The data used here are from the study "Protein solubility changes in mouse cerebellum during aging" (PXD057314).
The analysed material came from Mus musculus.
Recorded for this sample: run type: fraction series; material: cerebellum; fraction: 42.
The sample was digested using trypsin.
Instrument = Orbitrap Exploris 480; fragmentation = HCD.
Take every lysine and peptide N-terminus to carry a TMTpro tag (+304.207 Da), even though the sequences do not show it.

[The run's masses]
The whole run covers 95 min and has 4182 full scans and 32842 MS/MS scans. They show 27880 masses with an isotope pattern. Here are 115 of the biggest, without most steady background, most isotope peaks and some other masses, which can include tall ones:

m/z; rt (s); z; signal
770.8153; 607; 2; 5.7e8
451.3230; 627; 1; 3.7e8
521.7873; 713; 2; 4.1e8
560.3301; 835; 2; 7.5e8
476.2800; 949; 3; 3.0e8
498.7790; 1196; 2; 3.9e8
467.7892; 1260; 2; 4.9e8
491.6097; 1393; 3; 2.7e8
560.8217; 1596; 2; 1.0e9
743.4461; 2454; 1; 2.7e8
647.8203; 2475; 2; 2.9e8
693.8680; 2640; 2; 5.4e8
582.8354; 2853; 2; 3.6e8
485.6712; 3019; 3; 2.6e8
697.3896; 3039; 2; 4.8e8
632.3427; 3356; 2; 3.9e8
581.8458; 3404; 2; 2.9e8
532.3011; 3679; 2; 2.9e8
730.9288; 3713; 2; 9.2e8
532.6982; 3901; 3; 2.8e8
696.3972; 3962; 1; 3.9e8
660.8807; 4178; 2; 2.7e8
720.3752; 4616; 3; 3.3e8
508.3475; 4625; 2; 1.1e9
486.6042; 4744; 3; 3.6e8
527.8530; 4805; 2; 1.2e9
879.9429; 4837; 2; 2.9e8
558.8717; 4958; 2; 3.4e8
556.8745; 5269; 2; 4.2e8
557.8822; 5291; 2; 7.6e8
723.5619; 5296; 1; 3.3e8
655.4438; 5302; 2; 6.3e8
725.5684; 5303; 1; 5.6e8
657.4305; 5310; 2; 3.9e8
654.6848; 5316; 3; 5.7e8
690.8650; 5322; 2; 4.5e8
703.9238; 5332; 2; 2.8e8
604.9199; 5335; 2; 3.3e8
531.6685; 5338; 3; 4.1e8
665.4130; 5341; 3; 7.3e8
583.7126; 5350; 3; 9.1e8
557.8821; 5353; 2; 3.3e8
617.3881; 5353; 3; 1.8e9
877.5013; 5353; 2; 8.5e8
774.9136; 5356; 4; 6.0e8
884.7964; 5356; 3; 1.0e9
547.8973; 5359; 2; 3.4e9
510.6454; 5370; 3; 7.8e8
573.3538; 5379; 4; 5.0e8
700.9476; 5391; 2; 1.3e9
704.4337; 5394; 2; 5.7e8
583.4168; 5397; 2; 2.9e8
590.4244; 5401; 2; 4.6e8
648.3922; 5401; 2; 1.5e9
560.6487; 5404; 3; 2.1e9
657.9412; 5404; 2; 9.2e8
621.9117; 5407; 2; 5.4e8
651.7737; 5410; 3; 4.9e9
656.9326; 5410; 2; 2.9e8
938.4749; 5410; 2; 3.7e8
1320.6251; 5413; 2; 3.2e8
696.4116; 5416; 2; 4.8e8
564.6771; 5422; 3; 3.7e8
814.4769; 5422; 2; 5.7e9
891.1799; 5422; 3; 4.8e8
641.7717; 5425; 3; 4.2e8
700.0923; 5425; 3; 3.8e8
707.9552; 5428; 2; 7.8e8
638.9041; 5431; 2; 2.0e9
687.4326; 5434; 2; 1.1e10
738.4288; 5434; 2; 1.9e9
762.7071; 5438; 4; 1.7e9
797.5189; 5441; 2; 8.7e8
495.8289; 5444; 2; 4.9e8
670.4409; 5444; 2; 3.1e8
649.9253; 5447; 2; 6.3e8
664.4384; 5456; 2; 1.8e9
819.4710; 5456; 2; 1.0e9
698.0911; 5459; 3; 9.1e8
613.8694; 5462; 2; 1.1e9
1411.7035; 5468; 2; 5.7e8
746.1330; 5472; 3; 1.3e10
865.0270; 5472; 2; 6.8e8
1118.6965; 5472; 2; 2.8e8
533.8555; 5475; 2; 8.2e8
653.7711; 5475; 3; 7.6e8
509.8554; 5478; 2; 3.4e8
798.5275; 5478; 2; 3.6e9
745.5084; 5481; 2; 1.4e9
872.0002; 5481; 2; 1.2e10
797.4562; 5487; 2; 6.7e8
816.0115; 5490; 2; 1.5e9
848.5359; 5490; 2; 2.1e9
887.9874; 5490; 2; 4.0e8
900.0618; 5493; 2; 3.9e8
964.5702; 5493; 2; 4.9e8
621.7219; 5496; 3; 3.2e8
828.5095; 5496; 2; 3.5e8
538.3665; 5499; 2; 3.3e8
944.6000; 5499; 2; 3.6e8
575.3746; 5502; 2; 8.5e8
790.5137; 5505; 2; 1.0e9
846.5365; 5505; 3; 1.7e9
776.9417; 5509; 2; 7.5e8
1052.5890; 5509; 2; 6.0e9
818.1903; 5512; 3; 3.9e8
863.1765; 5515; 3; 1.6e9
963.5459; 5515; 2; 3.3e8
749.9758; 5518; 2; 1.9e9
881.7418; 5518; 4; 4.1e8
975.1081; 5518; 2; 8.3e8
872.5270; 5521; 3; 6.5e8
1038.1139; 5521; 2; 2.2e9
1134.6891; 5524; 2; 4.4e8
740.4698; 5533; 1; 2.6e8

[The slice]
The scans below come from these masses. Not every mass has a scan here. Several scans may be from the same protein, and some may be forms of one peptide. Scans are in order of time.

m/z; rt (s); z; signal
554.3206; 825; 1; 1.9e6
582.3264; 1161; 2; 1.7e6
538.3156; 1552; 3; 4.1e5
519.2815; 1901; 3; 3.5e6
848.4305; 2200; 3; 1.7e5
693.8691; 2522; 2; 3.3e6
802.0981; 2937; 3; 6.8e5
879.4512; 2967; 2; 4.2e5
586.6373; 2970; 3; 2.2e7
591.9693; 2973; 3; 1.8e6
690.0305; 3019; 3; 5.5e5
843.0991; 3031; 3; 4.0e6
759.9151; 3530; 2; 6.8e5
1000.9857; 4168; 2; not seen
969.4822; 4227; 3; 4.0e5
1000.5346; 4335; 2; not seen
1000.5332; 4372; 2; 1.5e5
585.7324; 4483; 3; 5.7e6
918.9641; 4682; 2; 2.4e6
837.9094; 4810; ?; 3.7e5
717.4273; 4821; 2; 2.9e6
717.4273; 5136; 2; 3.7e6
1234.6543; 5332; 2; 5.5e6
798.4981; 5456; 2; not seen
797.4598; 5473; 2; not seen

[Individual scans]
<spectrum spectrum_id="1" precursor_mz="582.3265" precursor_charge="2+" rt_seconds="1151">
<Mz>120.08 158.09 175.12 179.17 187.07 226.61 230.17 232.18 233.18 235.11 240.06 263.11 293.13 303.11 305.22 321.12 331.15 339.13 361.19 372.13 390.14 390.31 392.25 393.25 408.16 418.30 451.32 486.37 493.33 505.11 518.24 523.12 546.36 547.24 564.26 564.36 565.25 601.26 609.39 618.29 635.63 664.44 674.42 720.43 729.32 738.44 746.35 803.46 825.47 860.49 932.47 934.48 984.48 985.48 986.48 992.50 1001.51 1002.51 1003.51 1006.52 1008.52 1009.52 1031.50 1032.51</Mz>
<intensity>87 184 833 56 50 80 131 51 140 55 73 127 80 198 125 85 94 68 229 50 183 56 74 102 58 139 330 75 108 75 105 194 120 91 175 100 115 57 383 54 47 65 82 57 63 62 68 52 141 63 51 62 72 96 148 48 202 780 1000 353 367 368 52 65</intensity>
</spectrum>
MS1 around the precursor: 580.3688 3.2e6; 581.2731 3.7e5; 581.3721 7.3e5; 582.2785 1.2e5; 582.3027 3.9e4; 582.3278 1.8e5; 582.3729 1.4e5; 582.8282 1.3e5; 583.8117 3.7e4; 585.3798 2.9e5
Candidate sequences:
1. LQQEGER | very high, 99%
From: Transcription initiation factor TFIID subunit 6 (Taf6, Q62311)
Explained peaks:
- 175.12: y_1
- 361.19: y_3
- 618.29: y_5
- 746.35: y_6
- 418.30: b_1
- 546.36: b_2
- 674.42: b_3
- 803.46: b_4
- 860.49: b_5
- 158.09: y_1-NH3
- 601.26: y_5-NH3
- 729.32: y_6-NH3
- 390.31: a_1
- 305.22: tag ion

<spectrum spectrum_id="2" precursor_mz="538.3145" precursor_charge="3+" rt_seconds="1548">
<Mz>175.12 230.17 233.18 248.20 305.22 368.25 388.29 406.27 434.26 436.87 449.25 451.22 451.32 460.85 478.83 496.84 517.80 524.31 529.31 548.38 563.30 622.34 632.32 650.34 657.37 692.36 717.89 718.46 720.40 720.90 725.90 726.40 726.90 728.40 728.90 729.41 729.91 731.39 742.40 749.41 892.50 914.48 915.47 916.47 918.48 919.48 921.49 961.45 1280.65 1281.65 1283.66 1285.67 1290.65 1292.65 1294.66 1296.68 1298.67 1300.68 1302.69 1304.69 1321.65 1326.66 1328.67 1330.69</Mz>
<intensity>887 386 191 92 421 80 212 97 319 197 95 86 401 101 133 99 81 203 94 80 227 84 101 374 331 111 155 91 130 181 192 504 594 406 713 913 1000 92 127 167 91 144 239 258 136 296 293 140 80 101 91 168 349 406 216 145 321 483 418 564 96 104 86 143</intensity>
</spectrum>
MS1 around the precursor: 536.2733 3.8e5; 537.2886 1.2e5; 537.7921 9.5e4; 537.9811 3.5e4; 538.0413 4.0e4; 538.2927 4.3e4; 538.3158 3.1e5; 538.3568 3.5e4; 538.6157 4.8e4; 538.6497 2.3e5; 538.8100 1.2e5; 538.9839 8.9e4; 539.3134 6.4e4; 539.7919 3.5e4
Candidate sequences:
1. EESVEQKR | high, 85%
2. something unlisted | very low, 15%
From: Bromodomain PHD finger transcription factor (Bptf, A2A654)
Explained peaks:
- 175.12: y_1
- 368.25: y_3++
- 434.26: b_1
- 563.30: b_2
- 650.34: b_3
- 749.41: b_4
- 718.46: y_3-NH3
- 632.32: b_3-H2O
- 731.39: b_4-H2O
- 406.27: a_1
- 622.34: a_3
- 305.22: tag ion

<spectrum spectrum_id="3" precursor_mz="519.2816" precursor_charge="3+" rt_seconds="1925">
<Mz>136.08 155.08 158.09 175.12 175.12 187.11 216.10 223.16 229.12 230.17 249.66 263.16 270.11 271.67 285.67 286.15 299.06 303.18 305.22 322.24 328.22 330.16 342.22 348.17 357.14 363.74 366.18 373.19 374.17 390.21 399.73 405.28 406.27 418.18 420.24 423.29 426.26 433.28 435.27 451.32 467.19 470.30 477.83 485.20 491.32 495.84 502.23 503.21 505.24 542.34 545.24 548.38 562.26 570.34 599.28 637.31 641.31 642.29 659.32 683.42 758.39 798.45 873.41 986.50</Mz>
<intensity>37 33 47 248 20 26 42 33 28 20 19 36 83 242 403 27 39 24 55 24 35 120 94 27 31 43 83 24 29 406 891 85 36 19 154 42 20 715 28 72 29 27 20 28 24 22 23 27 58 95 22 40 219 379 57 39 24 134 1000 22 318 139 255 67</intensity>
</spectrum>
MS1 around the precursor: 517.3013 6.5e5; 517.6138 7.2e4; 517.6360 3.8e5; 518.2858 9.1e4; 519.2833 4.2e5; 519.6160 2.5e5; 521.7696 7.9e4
Candidate sequences:
1. QHLDVPGDSQR | very high, 99%
From: Sorbin and SH3 domain-containing protein 2 (Sorbs2, Q3UTJ2)
Explained peaks:
- 175.12: y_1
- 303.18: y_2
- 390.21: y_3
- 505.24: y_4
- 562.26: y_5
- 659.32: y_6
- 330.16: y_6++
- 758.39: y_7
- 873.41: y_8
- 986.50: y_9
- 433.28: b_1
- 570.34: b_2
- 285.67: b_2++
- 683.42: b_3
- 342.22: b_3++
- 798.45: b_4
- 399.73: b_4++
- 158.09: y_1-NH3
- 286.15: y_2-NH3
- 373.19: y_3-NH3
- 545.24: y_5-NH3
- 641.31: y_6-H2O
- 642.29: y_6-NH3
- 405.28: a_1
- 542.34: a_2
- 155.08: PG internal
- 216.10: SQ internal
- 229.12: LD internal
- 270.11: PGD internal
- 357.14: PGDS internal
- 366.18: HLD internal
- 485.20: PGDSQ internal
- 305.22: tag ion

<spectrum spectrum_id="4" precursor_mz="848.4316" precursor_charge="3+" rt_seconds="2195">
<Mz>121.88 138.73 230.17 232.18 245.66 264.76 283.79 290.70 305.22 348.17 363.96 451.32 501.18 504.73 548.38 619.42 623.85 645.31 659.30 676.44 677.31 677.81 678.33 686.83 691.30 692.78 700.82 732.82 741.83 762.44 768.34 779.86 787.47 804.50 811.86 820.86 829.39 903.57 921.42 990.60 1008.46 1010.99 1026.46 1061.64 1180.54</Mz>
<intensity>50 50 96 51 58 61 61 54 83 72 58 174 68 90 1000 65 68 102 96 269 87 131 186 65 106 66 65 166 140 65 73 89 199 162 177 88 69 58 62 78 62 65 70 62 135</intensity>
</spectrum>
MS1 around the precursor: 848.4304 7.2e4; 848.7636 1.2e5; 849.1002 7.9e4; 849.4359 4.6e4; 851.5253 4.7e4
Candidate sequences:
1. EEDSSSSM(ox)AHTASVQGAPK | very high, 99%
From: WASH complex subunit 1 (Washc1, Q8VDD8)
Explained peaks:
- 451.32: y_1
- 548.38: y_2
- 619.42: y_3
- 676.44: y_4
- 804.50: y_5
- 903.57: y_6
- 990.60: y_7
- 1061.64: y_8
- 678.33: b_3
- 1026.46: b_7
- 691.30: b_10++
- 741.83: b_11++
- 820.86: b_13++
- 787.47: y_5-NH3
- 921.42: b_6-H2O
- 1008.46: b_7-H2O
- 1180.54: b_9-CH4SO
- 732.82: b_11-H2O++
- 768.34: b_12-H2O++
- 811.86: b_13-H2O++
- 305.22: tag ion

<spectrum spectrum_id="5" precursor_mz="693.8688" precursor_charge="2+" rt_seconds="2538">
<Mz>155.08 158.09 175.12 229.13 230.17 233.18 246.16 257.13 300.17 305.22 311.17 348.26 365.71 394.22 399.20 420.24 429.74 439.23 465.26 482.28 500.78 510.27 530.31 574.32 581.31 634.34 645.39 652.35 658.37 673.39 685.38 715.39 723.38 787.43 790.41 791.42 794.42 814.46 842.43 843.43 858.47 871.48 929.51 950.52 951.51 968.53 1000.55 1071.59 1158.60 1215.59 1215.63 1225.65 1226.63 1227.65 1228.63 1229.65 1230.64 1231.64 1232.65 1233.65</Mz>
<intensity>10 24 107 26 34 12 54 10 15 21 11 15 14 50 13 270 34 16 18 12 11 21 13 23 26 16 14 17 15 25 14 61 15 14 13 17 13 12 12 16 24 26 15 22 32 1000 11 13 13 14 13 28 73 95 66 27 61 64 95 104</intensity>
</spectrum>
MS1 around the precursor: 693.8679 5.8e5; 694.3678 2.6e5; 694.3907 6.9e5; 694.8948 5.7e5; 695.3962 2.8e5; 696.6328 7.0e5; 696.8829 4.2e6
Candidate sequences:
1. YETSGIGEAR | high, 90%
From: Syntaxin-binding protein 1 (Stxbp1, O08599)
Explained peaks:
- 175.12: y_1
- 246.16: y_2
- 790.41: y_8
- 842.43: b_5
- 158.09: y_1-NH3
- 229.13: y_2-NH3
- 305.22: tag ion

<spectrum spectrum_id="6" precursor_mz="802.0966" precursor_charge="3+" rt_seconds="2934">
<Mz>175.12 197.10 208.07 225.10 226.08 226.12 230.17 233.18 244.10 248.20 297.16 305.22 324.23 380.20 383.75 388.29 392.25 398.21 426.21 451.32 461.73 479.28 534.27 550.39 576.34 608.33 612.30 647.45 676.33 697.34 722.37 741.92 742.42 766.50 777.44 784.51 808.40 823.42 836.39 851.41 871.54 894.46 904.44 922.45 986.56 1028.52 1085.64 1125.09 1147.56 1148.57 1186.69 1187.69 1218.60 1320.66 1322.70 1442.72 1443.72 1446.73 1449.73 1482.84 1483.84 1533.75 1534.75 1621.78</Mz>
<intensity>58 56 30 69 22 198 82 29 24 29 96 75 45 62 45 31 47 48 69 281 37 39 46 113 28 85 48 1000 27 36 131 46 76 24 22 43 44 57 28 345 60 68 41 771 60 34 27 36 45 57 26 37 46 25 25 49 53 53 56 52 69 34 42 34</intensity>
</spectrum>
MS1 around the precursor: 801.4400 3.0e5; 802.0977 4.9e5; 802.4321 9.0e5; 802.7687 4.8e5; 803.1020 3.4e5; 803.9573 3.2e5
Candidate sequences:
1. SSENEAPQATVDSHPVK | very high, 99%
From: Transforming acidic coiled-coil-containing protein 1 (Tacc1, Q6Y685)
Explained peaks:
- 451.32: y_1
- 550.39: y_2
- 647.45: y_3
- 324.23: y_3++
- 784.51: y_4
- 871.54: y_5
- 986.56: y_6
- 1085.64: y_7
- 1186.69: y_8
- 1482.84: y_11
- 741.92: y_11++
- 777.44: y_12++
- 392.25: b_1
- 479.28: b_2
- 608.33: b_3
- 722.37: b_4
- 851.41: b_5
- 922.45: b_6
- 1147.56: b_8
- 1218.60: b_9
- 1533.75: b_12
- 766.50: y_4-H2O
- 904.44: b_6-H2O
- 823.42: a_5
- 894.46: a_6
- 197.10: SH-CO internal
- 225.10: SH internal
- 226.08: EN-H2O internal
- 226.12: PQ internal
- 244.10: EN internal
- 297.16: APQ internal
- 398.21: PQAT internal
- 612.30: PQATVD internal
- 305.22: tag ion
- 742.42: y_11++ M+1
- 1148.57: b_8 M+1
- 1187.69: y_8 M+1
- 1483.84: y_11 M+1
- 1534.75: b_12 M+1

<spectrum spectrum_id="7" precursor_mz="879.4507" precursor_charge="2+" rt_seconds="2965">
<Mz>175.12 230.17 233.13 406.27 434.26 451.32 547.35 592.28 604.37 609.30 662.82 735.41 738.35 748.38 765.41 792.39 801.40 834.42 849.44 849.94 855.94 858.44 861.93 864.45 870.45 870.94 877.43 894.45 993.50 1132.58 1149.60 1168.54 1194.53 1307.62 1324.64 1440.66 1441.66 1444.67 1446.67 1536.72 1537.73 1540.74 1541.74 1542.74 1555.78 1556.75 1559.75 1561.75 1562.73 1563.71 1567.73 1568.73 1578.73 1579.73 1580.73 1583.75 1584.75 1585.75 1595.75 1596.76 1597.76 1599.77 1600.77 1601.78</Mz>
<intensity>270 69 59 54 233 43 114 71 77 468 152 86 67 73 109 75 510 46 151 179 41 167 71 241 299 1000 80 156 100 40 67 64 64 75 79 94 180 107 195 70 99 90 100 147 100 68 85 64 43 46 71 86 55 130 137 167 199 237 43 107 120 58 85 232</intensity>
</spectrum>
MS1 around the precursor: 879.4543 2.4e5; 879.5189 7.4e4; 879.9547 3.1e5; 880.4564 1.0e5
Candidate sequences:
1. ELGMEERPYSSR | very high, 99%
From: ADP-ribosylhydrolase ARH3 (Adprs, Q8CG72)
Explained peaks:
- 175.12: y_1
- 609.30: y_5
- 765.41: y_6
- 894.45: y_7
- 1324.64: y_11
- 662.82: y_11++
- 434.26: b_1
- 547.35: b_2
- 604.37: b_3
- 735.41: b_4
- 864.45: b_5
- 993.50: b_6
- 1149.60: b_7
- 792.39: b_11++
- 592.28: y_5-NH3
- 748.38: y_6-NH3
- 877.43: y_7-NH3
- 1194.53: y_10-NH3
- 1307.62: y_11-NH3
- 1132.58: b_7-NH3
- 406.27: a_1
- 870.45: parent-H2O++
- 870.94: parent-NH3++

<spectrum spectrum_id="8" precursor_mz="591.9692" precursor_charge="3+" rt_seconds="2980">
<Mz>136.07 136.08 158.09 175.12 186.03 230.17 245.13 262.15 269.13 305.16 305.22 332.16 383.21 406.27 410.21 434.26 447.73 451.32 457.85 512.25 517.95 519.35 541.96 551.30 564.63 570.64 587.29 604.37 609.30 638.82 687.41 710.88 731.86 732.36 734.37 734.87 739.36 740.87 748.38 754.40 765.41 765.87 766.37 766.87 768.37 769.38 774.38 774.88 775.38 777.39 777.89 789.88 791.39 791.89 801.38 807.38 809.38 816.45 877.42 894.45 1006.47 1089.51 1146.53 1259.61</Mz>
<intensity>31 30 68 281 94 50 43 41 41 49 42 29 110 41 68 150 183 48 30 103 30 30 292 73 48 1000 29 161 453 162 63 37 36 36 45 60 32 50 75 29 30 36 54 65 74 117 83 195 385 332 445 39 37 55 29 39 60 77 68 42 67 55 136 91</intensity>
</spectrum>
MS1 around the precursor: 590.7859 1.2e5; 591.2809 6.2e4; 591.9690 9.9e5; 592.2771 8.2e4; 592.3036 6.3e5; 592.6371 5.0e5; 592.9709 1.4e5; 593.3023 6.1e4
Compared with scan 7, this peptide measures about 16.00 Da heavier. Shared peaks include that scan's b_1, b_3, y_1, y_5, y_6 and y_7.
Candidate sequences:
1. ELGM(ox)EERPYSSR | very high, 99%
From: ADP-ribosylhydrolase ARH3 (Adprs, Q8CG72)
Explained peaks:
- 175.12: y_1
- 262.15: y_2
- 512.25: y_4
- 609.30: y_5
- 305.16: y_5++
- 765.41: y_6
- 383.21: y_6++
- 894.45: y_7
- 447.73: y_7++
- 434.26: b_1
- 604.37: b_3
- 158.09: y_1-NH3
- 245.13: y_2-NH3
- 332.16: y_3-NH3
- 748.38: y_6-NH3
- 877.42: y_7-NH3
- 1006.47: y_8-NH3
- 687.41: b_4-CH4SO
- 816.45: b_5-CH4SO
- 791.39: b_11-H2O++
- 406.27: a_1
- 519.35: a_2
- 570.64: parent-CH4SO+++
- 136.08: Y immonium
- 305.22: tag ion
- 791.89: b_11-H2O++ M+1

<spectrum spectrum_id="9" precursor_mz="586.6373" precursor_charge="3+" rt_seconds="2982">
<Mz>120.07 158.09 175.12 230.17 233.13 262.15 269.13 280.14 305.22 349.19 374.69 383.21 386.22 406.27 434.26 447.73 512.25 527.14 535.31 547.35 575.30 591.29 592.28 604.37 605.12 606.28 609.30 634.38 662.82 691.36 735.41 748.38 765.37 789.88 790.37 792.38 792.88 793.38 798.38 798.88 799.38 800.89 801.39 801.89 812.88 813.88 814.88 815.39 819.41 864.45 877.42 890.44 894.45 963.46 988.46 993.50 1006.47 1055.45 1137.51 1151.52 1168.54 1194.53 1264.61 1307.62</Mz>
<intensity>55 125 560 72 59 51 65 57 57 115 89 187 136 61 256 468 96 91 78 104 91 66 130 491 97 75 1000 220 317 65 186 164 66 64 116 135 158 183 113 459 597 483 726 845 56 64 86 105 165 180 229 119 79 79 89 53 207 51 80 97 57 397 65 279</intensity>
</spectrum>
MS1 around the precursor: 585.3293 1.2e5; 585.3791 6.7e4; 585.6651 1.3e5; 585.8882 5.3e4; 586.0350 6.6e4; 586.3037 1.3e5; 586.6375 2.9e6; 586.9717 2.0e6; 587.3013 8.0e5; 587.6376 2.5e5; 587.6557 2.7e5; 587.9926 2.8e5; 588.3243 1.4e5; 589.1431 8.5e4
The same neutral mass as scan 7, in a different charge state and at about the same time. Recurring here: scan 7's b_3, b_4, b_5, b_6, y_1, y_5, y_7 and y_11++.
Candidate sequences:
1. ELGMEERPYSSR | very high, 99%
From: ADP-ribosylhydrolase ARH3 (Adprs, Q8CG72)
Explained peaks:
- 175.12: y_1
- 262.15: y_2
- 349.19: y_3
- 512.25: y_4
- 609.30: y_5
- 383.21: y_6++
- 894.45: y_7
- 447.73: y_7++
- 606.28: y_10++
- 662.82: y_11++
- 434.26: b_1
- 547.35: b_2
- 604.37: b_3
- 735.41: b_4
- 864.45: b_5
- 993.50: b_6
- 575.30: b_7++
- 158.09: y_1-NH3
- 591.29: y_5-H2O
- 592.28: y_5-NH3
- 748.38: y_6-NH3
- 374.69: y_6-NH3++
- 877.42: y_7-NH3
- 1006.47: y_8-NH3
- 1137.51: y_9-NH3
- 1194.53: y_10-NH3
- 1307.62: y_11-NH3
- 406.27: a_1
- 305.22: tag ion

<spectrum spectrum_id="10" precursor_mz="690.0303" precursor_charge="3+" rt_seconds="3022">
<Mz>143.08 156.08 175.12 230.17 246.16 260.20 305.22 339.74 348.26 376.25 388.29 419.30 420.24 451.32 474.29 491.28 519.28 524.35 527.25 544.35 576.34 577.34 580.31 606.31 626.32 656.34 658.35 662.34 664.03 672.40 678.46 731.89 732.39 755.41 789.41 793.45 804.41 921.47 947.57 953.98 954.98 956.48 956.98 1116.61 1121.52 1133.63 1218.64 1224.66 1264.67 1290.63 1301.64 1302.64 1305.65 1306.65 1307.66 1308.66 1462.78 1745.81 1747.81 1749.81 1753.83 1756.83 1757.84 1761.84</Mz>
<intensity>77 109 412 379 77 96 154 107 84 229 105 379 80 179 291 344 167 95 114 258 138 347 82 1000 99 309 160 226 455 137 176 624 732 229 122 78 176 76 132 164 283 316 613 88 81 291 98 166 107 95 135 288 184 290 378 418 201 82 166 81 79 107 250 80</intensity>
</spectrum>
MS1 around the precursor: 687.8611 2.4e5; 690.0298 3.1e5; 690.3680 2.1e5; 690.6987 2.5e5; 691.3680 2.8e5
Candidate sequences:
1. ADDPTMGEGPDKAR | very high, 99%
From: Syntaxin-binding protein 1 (Stxbp1, O08599)
Explained peaks:
- 175.12: y_1
- 246.16: y_2
- 678.46: y_3
- 339.74: y_3++
- 947.57: y_6
- 474.29: y_6++
- 1133.63: y_8
- 1264.67: y_9
- 1462.78: y_11
- 731.89: y_11++
- 789.41: y_12++
- 376.25: b_1
- 491.28: b_2
- 606.31: b_3
- 804.41: b_5
- 1121.52: b_8
- 1116.61: y_8-NH3
- 348.26: a_1
- 305.22: tag ion
- 732.39: y_11++ M+1

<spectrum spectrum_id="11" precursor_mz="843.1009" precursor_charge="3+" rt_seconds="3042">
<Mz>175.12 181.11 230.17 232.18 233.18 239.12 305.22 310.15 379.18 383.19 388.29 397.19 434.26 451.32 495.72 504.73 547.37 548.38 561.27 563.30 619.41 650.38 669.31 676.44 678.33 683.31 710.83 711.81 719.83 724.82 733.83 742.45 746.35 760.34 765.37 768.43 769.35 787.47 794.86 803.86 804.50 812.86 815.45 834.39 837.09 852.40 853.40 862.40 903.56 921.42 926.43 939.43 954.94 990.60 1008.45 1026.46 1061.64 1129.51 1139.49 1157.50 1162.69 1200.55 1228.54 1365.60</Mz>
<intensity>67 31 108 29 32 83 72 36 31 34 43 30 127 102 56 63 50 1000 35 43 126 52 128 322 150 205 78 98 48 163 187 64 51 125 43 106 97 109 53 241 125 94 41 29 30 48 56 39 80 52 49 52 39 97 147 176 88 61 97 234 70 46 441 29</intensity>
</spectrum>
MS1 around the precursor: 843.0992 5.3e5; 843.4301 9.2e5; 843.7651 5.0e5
Compared with scan 4, the neutral mass is about 15.99 Da lighter. Shared peaks include that scan's y_1, y_2, y_3, y_4, y_5, y_6, y_7 and y_8. Shifted by that mass, divided by the ion's charge: that scan's b_10++ to 683.31, b_11++ to 733.83, b_13++ to 812.86.
Candidate sequences:
1. EEDSSSSMAHTASVQGAPK | very high, 99%
From: WASH complex subunit 1 (Washc1, Q8VDD8)
Explained peaks:
- 451.32: y_1
- 548.38: y_2
- 619.41: y_3
- 676.44: y_4
- 804.50: y_5
- 903.56: y_6
- 990.60: y_7
- 1061.64: y_8
- 1162.69: y_9
- 650.38: y_10++
- 434.26: b_1
- 563.30: b_2
- 678.33: b_3
- 765.37: b_4
- 852.40: b_5
- 939.43: b_6
- 1026.46: b_7
- 1157.50: b_8
- 1228.54: b_9
- 1365.60: b_10
- 683.31: b_10++
- 733.83: b_11++
- 769.35: b_12++
- 812.86: b_13++
- 862.40: b_14++
- 926.43: b_15++
- 954.94: b_16++
- 787.47: y_5-NH3
- 834.39: b_5-H2O
- 921.42: b_6-H2O
- 1008.45: b_7-H2O
- 1139.49: b_8-H2O
- 724.82: b_11-H2O++
- 760.34: b_12-H2O++
- 803.86: b_13-H2O++
- 853.40: b_14-H2O++
- 1129.51: a_8
- 1200.55: a_9
- 837.09: parent-H2O+++
- 239.12: HT internal
- 310.15: AHT internal
- 397.19: HTAS internal
- 305.22: tag ion

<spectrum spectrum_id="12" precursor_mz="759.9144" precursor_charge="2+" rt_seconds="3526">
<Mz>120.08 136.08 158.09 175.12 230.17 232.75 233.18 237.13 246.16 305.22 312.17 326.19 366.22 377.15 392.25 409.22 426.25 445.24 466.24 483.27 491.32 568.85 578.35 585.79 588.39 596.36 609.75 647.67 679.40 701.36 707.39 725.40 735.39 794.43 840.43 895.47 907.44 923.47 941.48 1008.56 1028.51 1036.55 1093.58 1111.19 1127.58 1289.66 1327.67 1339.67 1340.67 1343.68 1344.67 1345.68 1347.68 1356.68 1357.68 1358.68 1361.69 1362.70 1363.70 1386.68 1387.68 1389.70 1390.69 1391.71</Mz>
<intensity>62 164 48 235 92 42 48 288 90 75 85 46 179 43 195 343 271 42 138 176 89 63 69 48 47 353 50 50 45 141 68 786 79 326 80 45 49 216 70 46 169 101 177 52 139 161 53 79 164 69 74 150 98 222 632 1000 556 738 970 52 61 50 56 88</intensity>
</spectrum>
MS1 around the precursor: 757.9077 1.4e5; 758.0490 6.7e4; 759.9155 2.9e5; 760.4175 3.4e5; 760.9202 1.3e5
Candidate sequences:
1. SVSTDELGPPGR | very high, 99%
From: Phospholipid phosphatase-related protein type 3 (Plppr3, Q7TPB0)
Explained peaks:
- 175.12: y_1
- 426.25: y_4
- 483.27: y_5
- 596.36: y_6
- 725.40: y_7
- 840.43: y_8
- 941.48: y_9
- 1028.51: y_10
- 1127.58: y_11
- 392.25: b_1
- 491.32: b_2
- 578.35: b_3
- 679.40: b_4
- 794.43: b_5
- 923.47: b_6
- 1036.55: b_7
- 1093.58: b_8
- 158.09: y_1-NH3
- 312.17: y_3-NH3
- 409.22: y_4-NH3
- 466.24: y_5-NH3
- 707.39: y_7-H2O
- 895.47: a_6
- 1008.56: a_7
- 305.22: tag ion

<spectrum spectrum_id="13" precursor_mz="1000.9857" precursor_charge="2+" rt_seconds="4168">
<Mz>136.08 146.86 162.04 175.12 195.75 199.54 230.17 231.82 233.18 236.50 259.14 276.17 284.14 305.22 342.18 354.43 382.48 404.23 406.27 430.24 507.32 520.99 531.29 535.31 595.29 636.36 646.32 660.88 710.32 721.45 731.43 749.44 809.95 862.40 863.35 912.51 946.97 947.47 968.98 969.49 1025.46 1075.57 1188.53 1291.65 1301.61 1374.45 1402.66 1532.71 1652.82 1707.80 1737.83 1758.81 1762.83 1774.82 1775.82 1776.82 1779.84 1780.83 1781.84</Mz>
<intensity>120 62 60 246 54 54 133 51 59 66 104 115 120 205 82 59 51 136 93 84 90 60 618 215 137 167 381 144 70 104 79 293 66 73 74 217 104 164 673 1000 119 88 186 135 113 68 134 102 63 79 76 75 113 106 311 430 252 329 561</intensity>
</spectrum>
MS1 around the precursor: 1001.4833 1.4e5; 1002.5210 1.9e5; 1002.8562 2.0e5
Candidate sequences:
1. TETLYYTDDTAM(ox)TR | very high, 99%
From: ADP-ribosylhydrolase ARH3 (Adprs, Q8CG72)
Explained peaks:
- 175.12: y_1
- 276.17: y_2
- 595.29: y_5
- 710.32: y_6
- 406.27: b_1
- 535.31: b_2
- 636.36: b_3
- 749.44: b_4
- 912.51: b_5
- 1075.57: b_6
- 1291.65: b_8
- 259.14: y_2-NH3
- 430.24: y_4-CH4SO
- 531.29: y_5-CH4SO
- 646.32: y_6-CH4SO
- 862.40: y_8-CH4SO
- 1025.46: y_9-CH4SO
- 1188.53: y_10-CH4SO
- 1301.61: y_11-CH4SO
- 1402.66: y_12-CH4SO
- 731.43: b_4-H2O
- 1707.80: b_12-H2O
- 507.32: a_2
- 721.45: a_4
- 968.98: parent-CH4SO++
- 136.08: Y immonium
- 305.22: tag ion
- 969.49: parent-CH4SO++ M+1

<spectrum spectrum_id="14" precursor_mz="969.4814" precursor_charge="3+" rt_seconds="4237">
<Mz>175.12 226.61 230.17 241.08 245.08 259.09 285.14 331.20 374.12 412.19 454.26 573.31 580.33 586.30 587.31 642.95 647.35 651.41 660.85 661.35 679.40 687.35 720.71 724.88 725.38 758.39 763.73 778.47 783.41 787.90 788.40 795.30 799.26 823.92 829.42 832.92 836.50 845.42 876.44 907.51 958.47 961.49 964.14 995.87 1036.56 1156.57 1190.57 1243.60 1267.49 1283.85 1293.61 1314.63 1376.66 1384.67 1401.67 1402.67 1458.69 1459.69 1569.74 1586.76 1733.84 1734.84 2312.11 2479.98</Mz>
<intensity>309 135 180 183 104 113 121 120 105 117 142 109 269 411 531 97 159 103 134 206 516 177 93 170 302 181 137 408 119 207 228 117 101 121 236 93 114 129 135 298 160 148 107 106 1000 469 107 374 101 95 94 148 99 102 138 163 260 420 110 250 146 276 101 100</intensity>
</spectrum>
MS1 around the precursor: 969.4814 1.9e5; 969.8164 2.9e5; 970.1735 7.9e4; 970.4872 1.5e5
Candidate sequences:
1. TSSVVEEHFQGSASPTEAATPAAGDR | very high, 99%
From: Zinc finger ZZ-type and EF-hand domain-containing protein 1 (Zzef1, Q5SSH7)
Explained peaks:
- 175.12: y_1
- 586.30: y_6
- 687.35: y_7
- 758.39: y_8
- 829.42: y_9
- 958.47: y_10
- 1156.57: y_12
- 1243.60: y_13
- 1314.63: y_14
- 1401.67: y_15
- 1458.69: y_16
- 1586.76: y_17
- 1733.84: y_18
- 580.33: b_3
- 679.40: b_4
- 778.47: b_5
- 907.51: b_6
- 1036.56: b_7
- 587.31: b_8++
- 660.85: b_9++
- 724.88: b_10++
- 285.14: y_6-NH3++
- 1569.74: y_17-NH3
- 787.90: b_12-H2O++
- 651.41: a_4
- 241.08: EE-H2O internal
- 259.09: EE internal
- 412.19: PAAGD internal
- 661.35: b_9++ M+1
- 788.40: b_12-H2O++ M+1
- 1402.67: y_15 M+1
- 1459.69: y_16 M+1
- 1734.84: y_18 M+1

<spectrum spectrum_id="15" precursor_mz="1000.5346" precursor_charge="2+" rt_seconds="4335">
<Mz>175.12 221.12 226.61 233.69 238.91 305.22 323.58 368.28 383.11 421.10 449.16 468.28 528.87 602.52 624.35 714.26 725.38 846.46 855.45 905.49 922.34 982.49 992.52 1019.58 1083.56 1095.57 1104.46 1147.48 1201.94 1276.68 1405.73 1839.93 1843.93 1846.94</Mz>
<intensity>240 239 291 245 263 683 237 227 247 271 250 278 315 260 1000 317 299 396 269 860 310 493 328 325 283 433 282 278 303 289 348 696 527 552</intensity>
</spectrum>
Candidate sequences:
1. YQEQELPPSPPSAPR | high, 90%
From: Ras-related protein R-Ras (Rras, P10833)
Explained peaks:
- 175.12: y_1
- 624.35: y_6
- 905.49: y_9
- 468.28: b_1
- 725.38: b_3
- 982.49: b_5
- 1095.57: b_6
- 305.22: tag ion

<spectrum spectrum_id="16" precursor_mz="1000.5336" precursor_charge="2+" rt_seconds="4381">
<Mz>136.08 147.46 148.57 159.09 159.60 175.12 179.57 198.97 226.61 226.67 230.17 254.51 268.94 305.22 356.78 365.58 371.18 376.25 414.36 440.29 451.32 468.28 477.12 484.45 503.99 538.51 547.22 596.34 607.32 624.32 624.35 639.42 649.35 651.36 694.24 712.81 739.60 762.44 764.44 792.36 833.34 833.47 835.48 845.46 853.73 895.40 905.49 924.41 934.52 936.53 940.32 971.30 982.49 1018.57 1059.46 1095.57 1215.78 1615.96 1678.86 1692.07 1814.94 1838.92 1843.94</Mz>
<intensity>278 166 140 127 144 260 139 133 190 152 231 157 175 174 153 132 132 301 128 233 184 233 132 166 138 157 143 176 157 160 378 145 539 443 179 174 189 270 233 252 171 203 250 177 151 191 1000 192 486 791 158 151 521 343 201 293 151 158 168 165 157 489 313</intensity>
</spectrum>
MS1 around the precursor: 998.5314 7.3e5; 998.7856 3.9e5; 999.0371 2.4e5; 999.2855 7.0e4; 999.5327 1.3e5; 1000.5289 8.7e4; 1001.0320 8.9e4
Same precursor as scan 15. The peaks in common include that scan's b_1, b_5, b_6, y_1, y_6 and y_9.
Candidate sequences:
1. YQEQELPPSPPSAPR | moderate, 80%
2. something unlisted | very low, 20%
From: Ras-related protein R-Ras (Rras, P10833), if the peptide is right
Explained peaks:
- 175.12: y_1
- 624.35: y_6
- 905.49: y_9
- 1018.57: y_10
- 468.28: b_1
- 596.34: b_2
- 982.49: b_5
- 1095.57: b_6
- 607.32: y_6-NH3
- 440.29: a_1
- 136.08: Y immonium
- 305.22: tag ion

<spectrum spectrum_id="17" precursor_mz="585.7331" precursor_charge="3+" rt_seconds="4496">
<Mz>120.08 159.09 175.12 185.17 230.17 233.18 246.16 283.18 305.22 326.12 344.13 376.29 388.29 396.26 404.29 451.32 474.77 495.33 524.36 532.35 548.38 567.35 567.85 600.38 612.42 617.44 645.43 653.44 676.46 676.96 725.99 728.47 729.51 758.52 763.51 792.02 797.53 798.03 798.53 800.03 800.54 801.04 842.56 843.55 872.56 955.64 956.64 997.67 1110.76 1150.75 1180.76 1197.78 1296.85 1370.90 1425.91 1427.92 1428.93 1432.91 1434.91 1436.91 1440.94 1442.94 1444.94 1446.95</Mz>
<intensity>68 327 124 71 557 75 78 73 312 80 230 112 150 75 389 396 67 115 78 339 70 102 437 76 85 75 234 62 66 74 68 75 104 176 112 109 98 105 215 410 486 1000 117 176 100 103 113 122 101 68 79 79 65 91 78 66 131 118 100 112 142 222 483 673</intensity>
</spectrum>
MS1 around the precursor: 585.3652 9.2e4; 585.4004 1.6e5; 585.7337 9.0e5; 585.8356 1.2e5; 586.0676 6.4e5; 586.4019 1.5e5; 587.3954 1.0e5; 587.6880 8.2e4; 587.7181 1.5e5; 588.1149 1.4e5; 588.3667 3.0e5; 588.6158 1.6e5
Candidate sequences:
1. VQIINKK | very high, 99%
From: Microtubule-associated protein tau (Mapt, P10637)
Explained peaks:
- 451.32: y_1
- 997.67: y_3
- 1110.76: y_4
- 612.42: y_5++
- 676.46: y_6++
- 404.29: b_1
- 532.35: b_2
- 645.43: b_3
- 758.52: b_4
- 872.56: b_5
- 376.29: a_1
- 617.44: a_3
- 305.22: tag ion
- 676.96: y_6++ M+1

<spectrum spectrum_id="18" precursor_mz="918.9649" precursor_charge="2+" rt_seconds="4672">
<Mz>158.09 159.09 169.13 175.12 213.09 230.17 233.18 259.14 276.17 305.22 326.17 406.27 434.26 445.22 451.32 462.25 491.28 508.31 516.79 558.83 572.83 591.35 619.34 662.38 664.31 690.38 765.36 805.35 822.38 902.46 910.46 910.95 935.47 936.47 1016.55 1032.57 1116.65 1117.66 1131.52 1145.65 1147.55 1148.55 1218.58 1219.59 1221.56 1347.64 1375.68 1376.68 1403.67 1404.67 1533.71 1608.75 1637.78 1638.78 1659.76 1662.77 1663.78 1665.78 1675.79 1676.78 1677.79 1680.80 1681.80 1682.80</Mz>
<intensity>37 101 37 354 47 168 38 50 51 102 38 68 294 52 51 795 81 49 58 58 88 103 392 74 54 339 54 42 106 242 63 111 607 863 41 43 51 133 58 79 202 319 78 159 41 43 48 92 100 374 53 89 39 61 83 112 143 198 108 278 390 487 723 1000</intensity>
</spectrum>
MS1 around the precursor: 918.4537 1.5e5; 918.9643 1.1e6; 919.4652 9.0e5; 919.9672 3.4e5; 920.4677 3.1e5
Candidate sequences:
1. EGQAPDLGTSDWTR | very high, 99%
From: Microtubule-associated protein tau (Mapt, P10637)
Explained peaks:
- 175.12: y_1
- 276.17: y_2
- 462.25: y_3
- 664.31: y_5
- 765.36: y_6
- 822.38: y_7
- 935.47: y_8
- 1147.55: y_10
- 1218.58: y_11
- 1403.67: y_13
- 434.26: b_1
- 491.28: b_2
- 619.34: b_3
- 690.38: b_4
- 902.46: b_6
- 1375.68: b_11
- 158.09: y_1-NH3
- 259.14: y_2-NH3
- 445.22: y_3-NH3
- 805.35: y_7-NH3
- 406.27: a_1
- 591.35: a_3
- 662.38: a_4
- 910.46: parent-NH3++
- 326.17: PDL internal
- 159.09: W immonium
- 305.22: tag ion
- 910.95: parent-NH3++ M+1

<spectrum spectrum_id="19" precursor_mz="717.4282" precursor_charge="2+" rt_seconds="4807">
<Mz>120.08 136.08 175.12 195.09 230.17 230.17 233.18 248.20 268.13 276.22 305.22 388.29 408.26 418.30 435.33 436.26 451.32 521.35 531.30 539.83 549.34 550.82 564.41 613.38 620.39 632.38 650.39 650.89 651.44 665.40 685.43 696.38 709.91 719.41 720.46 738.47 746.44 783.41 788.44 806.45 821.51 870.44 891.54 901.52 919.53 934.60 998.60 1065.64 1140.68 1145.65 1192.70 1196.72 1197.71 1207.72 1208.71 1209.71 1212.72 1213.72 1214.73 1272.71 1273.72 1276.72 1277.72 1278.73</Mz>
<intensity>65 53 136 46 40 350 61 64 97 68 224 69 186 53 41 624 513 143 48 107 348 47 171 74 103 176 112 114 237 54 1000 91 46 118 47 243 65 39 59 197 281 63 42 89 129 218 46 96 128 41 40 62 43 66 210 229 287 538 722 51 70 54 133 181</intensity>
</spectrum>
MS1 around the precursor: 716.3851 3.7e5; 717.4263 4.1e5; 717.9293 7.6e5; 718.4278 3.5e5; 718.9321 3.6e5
Candidate sequences:
1. MLM(ox)SSIK | very high, 99%
From: Inositol monophosphatase 1 (Impa1, O55023)
Explained peaks:
- 451.32: y_1
- 564.41: y_2
- 651.44: y_3
- 738.47: y_4
- 998.60: y_6
- 436.26: b_1
- 549.34: b_2
- 696.38: b_3
- 783.41: b_4
- 870.44: b_5
- 720.46: y_4-H2O
- 821.51: y_5-CH4SO
- 934.60: y_6-CH4SO
- 632.38: b_3-CH4SO
- 719.41: b_4-CH4SO
- 806.45: b_5-CH4SO
- 919.53: b_6-CH4SO
- 408.26: a_1
- 521.35: a_2
- 685.43: parent-CH4SO++
- 305.22: tag ion

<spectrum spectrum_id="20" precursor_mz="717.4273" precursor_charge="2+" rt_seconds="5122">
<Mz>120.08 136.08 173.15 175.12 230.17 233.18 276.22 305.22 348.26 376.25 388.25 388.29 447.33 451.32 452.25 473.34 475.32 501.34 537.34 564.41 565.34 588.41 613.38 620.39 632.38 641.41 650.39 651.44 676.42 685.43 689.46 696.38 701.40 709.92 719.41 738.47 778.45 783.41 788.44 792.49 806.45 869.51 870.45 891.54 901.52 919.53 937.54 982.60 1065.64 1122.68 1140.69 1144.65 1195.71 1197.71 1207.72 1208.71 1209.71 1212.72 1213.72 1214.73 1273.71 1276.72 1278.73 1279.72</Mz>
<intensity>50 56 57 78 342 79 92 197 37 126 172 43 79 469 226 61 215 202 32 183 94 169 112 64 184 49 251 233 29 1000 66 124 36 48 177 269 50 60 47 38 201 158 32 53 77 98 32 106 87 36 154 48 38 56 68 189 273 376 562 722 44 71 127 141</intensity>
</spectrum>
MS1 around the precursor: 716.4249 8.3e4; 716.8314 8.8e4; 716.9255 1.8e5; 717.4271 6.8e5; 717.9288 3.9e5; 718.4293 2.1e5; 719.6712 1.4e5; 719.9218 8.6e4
Same precursor as scan 19, but 5 min later. A modification may sit on another residue here, which would move the fragments between the two sites. The peaks in common include scan 19's b_3, b_4, b_5, y_1, y_2, y_3 and y_4.
Candidate sequences:
1. M(ox)LMSSIK | very high, 99%
From: Inositol monophosphatase 1 (Impa1, O55023)
Explained peaks:
- 451.32: y_1
- 564.41: y_2
- 651.44: y_3
- 738.47: y_4
- 869.51: y_5
- 982.60: y_6
- 452.25: b_1
- 565.34: b_2
- 696.38: b_3
- 783.41: b_4
- 870.45: b_5
- 501.34: b_2-CH4SO
- 632.38: b_3-CH4SO
- 719.41: b_4-CH4SO
- 806.45: b_5-CH4SO
- 919.53: b_6-CH4SO
- 537.34: a_2
- 685.43: parent-CH4SO++
- 305.22: tag ion

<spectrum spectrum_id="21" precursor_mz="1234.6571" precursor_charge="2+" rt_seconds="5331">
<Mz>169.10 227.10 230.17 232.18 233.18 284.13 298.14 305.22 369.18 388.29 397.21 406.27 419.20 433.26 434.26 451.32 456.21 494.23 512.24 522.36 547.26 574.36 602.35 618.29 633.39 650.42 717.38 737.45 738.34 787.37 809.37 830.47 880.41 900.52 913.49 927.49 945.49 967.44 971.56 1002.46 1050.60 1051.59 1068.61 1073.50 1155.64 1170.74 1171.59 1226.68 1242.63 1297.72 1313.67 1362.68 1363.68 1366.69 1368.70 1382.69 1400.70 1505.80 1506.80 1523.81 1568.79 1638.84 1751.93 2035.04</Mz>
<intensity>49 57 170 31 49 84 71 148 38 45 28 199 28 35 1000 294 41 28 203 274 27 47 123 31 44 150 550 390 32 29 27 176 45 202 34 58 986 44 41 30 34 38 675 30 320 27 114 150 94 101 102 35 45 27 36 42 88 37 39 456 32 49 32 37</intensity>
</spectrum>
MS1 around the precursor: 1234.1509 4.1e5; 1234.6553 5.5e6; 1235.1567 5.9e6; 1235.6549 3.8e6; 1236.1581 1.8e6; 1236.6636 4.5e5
Candidate sequences:
1. EPADLDPEAASPAYSQAK | very high, 99%
From: Isoform 6 of Unconventional myosin-XVIIIa (Myo18a, Q9JMH9-6)
Explained peaks:
- 451.32: y_1
- 522.36: y_2
- 650.42: y_3
- 737.45: y_4
- 900.52: y_5
- 971.56: y_6
- 1068.61: y_7
- 1155.64: y_8
- 1226.68: y_9
- 1297.72: y_10
- 1523.81: y_12
- 1638.84: y_13
- 1751.93: y_14
- 2035.04: y_17
- 434.26: b_1
- 602.35: b_3
- 717.38: b_4
- 830.47: b_5
- 945.49: b_6
- 1171.59: b_8
- 1242.63: b_9
- 1313.67: b_10
- 1400.70: b_11
- 1568.79: b_13
- 633.39: y_3-NH3
- 1050.60: y_7-H2O
- 1051.59: y_7-NH3
- 1505.80: y_12-H2O
- 1506.80: y_12-NH3
- 927.49: b_6-H2O
- 1382.69: b_11-H2O
- 406.27: a_1
- 574.36: a_3
- 169.10: PA internal
- 227.10: PE internal
- 284.13: PAD internal
- 298.14: PEA internal
- 369.18: PEAA internal
- 397.21: PADL internal
- 419.20: SPAY internal
- 456.21: PEAAS internal
- 512.24: PADLD internal
- 547.26: PAYSQ internal
- 618.29: PAYSQA internal
- 305.22: tag ion

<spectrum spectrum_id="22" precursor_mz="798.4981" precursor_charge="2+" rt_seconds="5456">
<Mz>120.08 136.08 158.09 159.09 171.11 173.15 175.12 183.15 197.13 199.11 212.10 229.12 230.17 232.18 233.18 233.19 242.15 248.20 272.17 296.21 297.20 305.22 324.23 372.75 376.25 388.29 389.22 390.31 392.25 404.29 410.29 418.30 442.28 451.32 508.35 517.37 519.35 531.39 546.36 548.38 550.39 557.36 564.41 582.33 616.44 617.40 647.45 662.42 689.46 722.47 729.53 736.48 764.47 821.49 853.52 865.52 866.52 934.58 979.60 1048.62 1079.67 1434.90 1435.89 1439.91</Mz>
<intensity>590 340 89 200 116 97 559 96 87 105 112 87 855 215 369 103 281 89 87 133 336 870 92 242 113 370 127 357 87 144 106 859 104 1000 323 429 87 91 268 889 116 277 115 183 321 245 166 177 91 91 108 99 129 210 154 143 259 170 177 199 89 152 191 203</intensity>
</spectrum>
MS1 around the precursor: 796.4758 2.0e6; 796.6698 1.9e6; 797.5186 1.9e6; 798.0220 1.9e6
Candidate sequences:
1. LQAFGLNPK | very high, 99%
From: Protein KRI1 homolog (Kri1, Q8VDQ9)
Explained peaks:
- 451.32: y_1
- 548.38: y_2
- 662.42: y_3
- 979.60: y_6
- 418.30: b_1
- 546.36: b_2
- 617.40: b_3
- 764.47: b_4
- 821.49: b_5
- 934.58: b_6
- 1048.62: b_7
- 390.31: a_1
- 736.48: a_4
- 389.22: AFGL internal
- 120.08: F immonium
- 305.22: tag ion

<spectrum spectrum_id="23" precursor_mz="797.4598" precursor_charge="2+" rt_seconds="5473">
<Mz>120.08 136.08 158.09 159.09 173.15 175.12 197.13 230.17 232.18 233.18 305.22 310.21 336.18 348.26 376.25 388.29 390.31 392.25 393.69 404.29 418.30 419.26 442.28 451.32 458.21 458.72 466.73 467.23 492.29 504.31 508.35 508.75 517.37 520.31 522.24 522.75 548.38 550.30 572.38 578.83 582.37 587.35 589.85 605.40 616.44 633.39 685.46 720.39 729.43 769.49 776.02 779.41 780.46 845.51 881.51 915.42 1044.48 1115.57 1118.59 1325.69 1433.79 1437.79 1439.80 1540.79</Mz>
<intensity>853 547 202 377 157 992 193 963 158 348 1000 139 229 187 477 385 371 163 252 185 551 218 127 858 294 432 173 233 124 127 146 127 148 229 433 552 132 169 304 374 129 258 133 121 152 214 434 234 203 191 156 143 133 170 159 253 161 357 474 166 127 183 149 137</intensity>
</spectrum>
Candidate sequences:
1. SQLFTMMK | very high, 99%
From: Zinc finger ZZ-type and EF-hand domain-containing protein 1 (Zzef1, Q5SSH7)
Explained peaks:
- 451.32: y_1
- 582.37: y_2
- 392.25: b_1
- 520.31: b_2
- 633.39: b_3
- 780.46: b_4
- 881.51: b_5
- 605.40: a_3
- 120.08: F immonium
- 305.22: tag ion

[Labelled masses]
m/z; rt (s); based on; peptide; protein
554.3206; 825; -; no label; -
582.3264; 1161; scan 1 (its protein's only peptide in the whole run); LQQEGER; Taf6 (rests on one peptide)
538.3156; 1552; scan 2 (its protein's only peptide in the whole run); EESVEQKR; Bptf (rests on one peptide)
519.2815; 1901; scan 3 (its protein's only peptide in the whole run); QHLDVPGDSQR; Sorbs2 (rests on one peptide)
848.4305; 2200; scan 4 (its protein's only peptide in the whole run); EEDSSSSM(ox)AHTASVQGAPK; Washc1 (rests on one peptide)
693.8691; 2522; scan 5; YETSGIGEAR; Stxbp1
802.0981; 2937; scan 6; SSENEAPQATVDSHPVK; Tacc1
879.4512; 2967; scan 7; ELGMEERPYSSR; Adprs
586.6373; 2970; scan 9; ELGMEERPYSSR; Adprs
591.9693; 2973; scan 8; ELGM(ox)EERPYSSR; Adprs
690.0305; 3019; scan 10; ADDPTMGEGPDKAR; Stxbp1
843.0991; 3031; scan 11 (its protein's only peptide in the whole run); EEDSSSSMAHTASVQGAPK; Washc1 (rests on one peptide)
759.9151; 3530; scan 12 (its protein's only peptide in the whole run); SVSTDELGPPGR; Plppr3 (rests on one peptide)
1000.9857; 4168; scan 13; TETLYYTDDTAM(ox)TR; Adprs
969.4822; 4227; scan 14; TSSVVEEHFQGSASPTEAATPAAGDR; Zzef1
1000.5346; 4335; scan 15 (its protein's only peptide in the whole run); YQEQELPPSPPSAPR; Rras (rests on one peptide)
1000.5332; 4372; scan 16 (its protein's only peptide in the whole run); YQEQELPPSPPSAPR (uncertain); Rras, if the peptide is right (rests on one peptide)
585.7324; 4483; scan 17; VQIINKK; Mapt
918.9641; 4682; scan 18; EGQAPDLGTSDWTR; Mapt
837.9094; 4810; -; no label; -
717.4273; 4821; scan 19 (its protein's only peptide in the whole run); MLM(ox)SSIK; Impa1 (rests on one peptide)
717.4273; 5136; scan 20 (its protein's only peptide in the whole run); M(ox)LMSSIK; Impa1 (rests on one peptide)
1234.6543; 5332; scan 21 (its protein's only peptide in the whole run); EPADLDPEAASPAYSQAK; Myo18a (rests on one peptide)
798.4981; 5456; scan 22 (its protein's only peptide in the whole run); LQAFGLNPK; Kri1 (rests on one peptide)
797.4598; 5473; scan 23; SQLFTMMK; Zzef1

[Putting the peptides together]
- Scans 5 and 10: 2 peptides of Syntaxin-binding protein 1 (Stxbp1, O08599). These scans cover residues 214-227 and 266-275 of its 594 residues.
- Scans 7, 8, 9 and 13: 2 peptides of ADP-ribosylhydrolase ARH3 (Adprs, Q8CG72). These scans cover residues 76-89 and 240-251 of its 370 residues.
- Scans 14 and 23: 2 peptides of Zinc finger ZZ-type and EF-hand domain-containing protein 1 (Zzef1, Q5SSH7). These scans cover residues 875-882 and 1462-1487 of its 2924 residues.
- Scans 17 and 18: 2 peptides of Microtubule-associated protein tau (Mapt, P10637). These scans cover residues 117-130 and 567-573 of its 733 residues.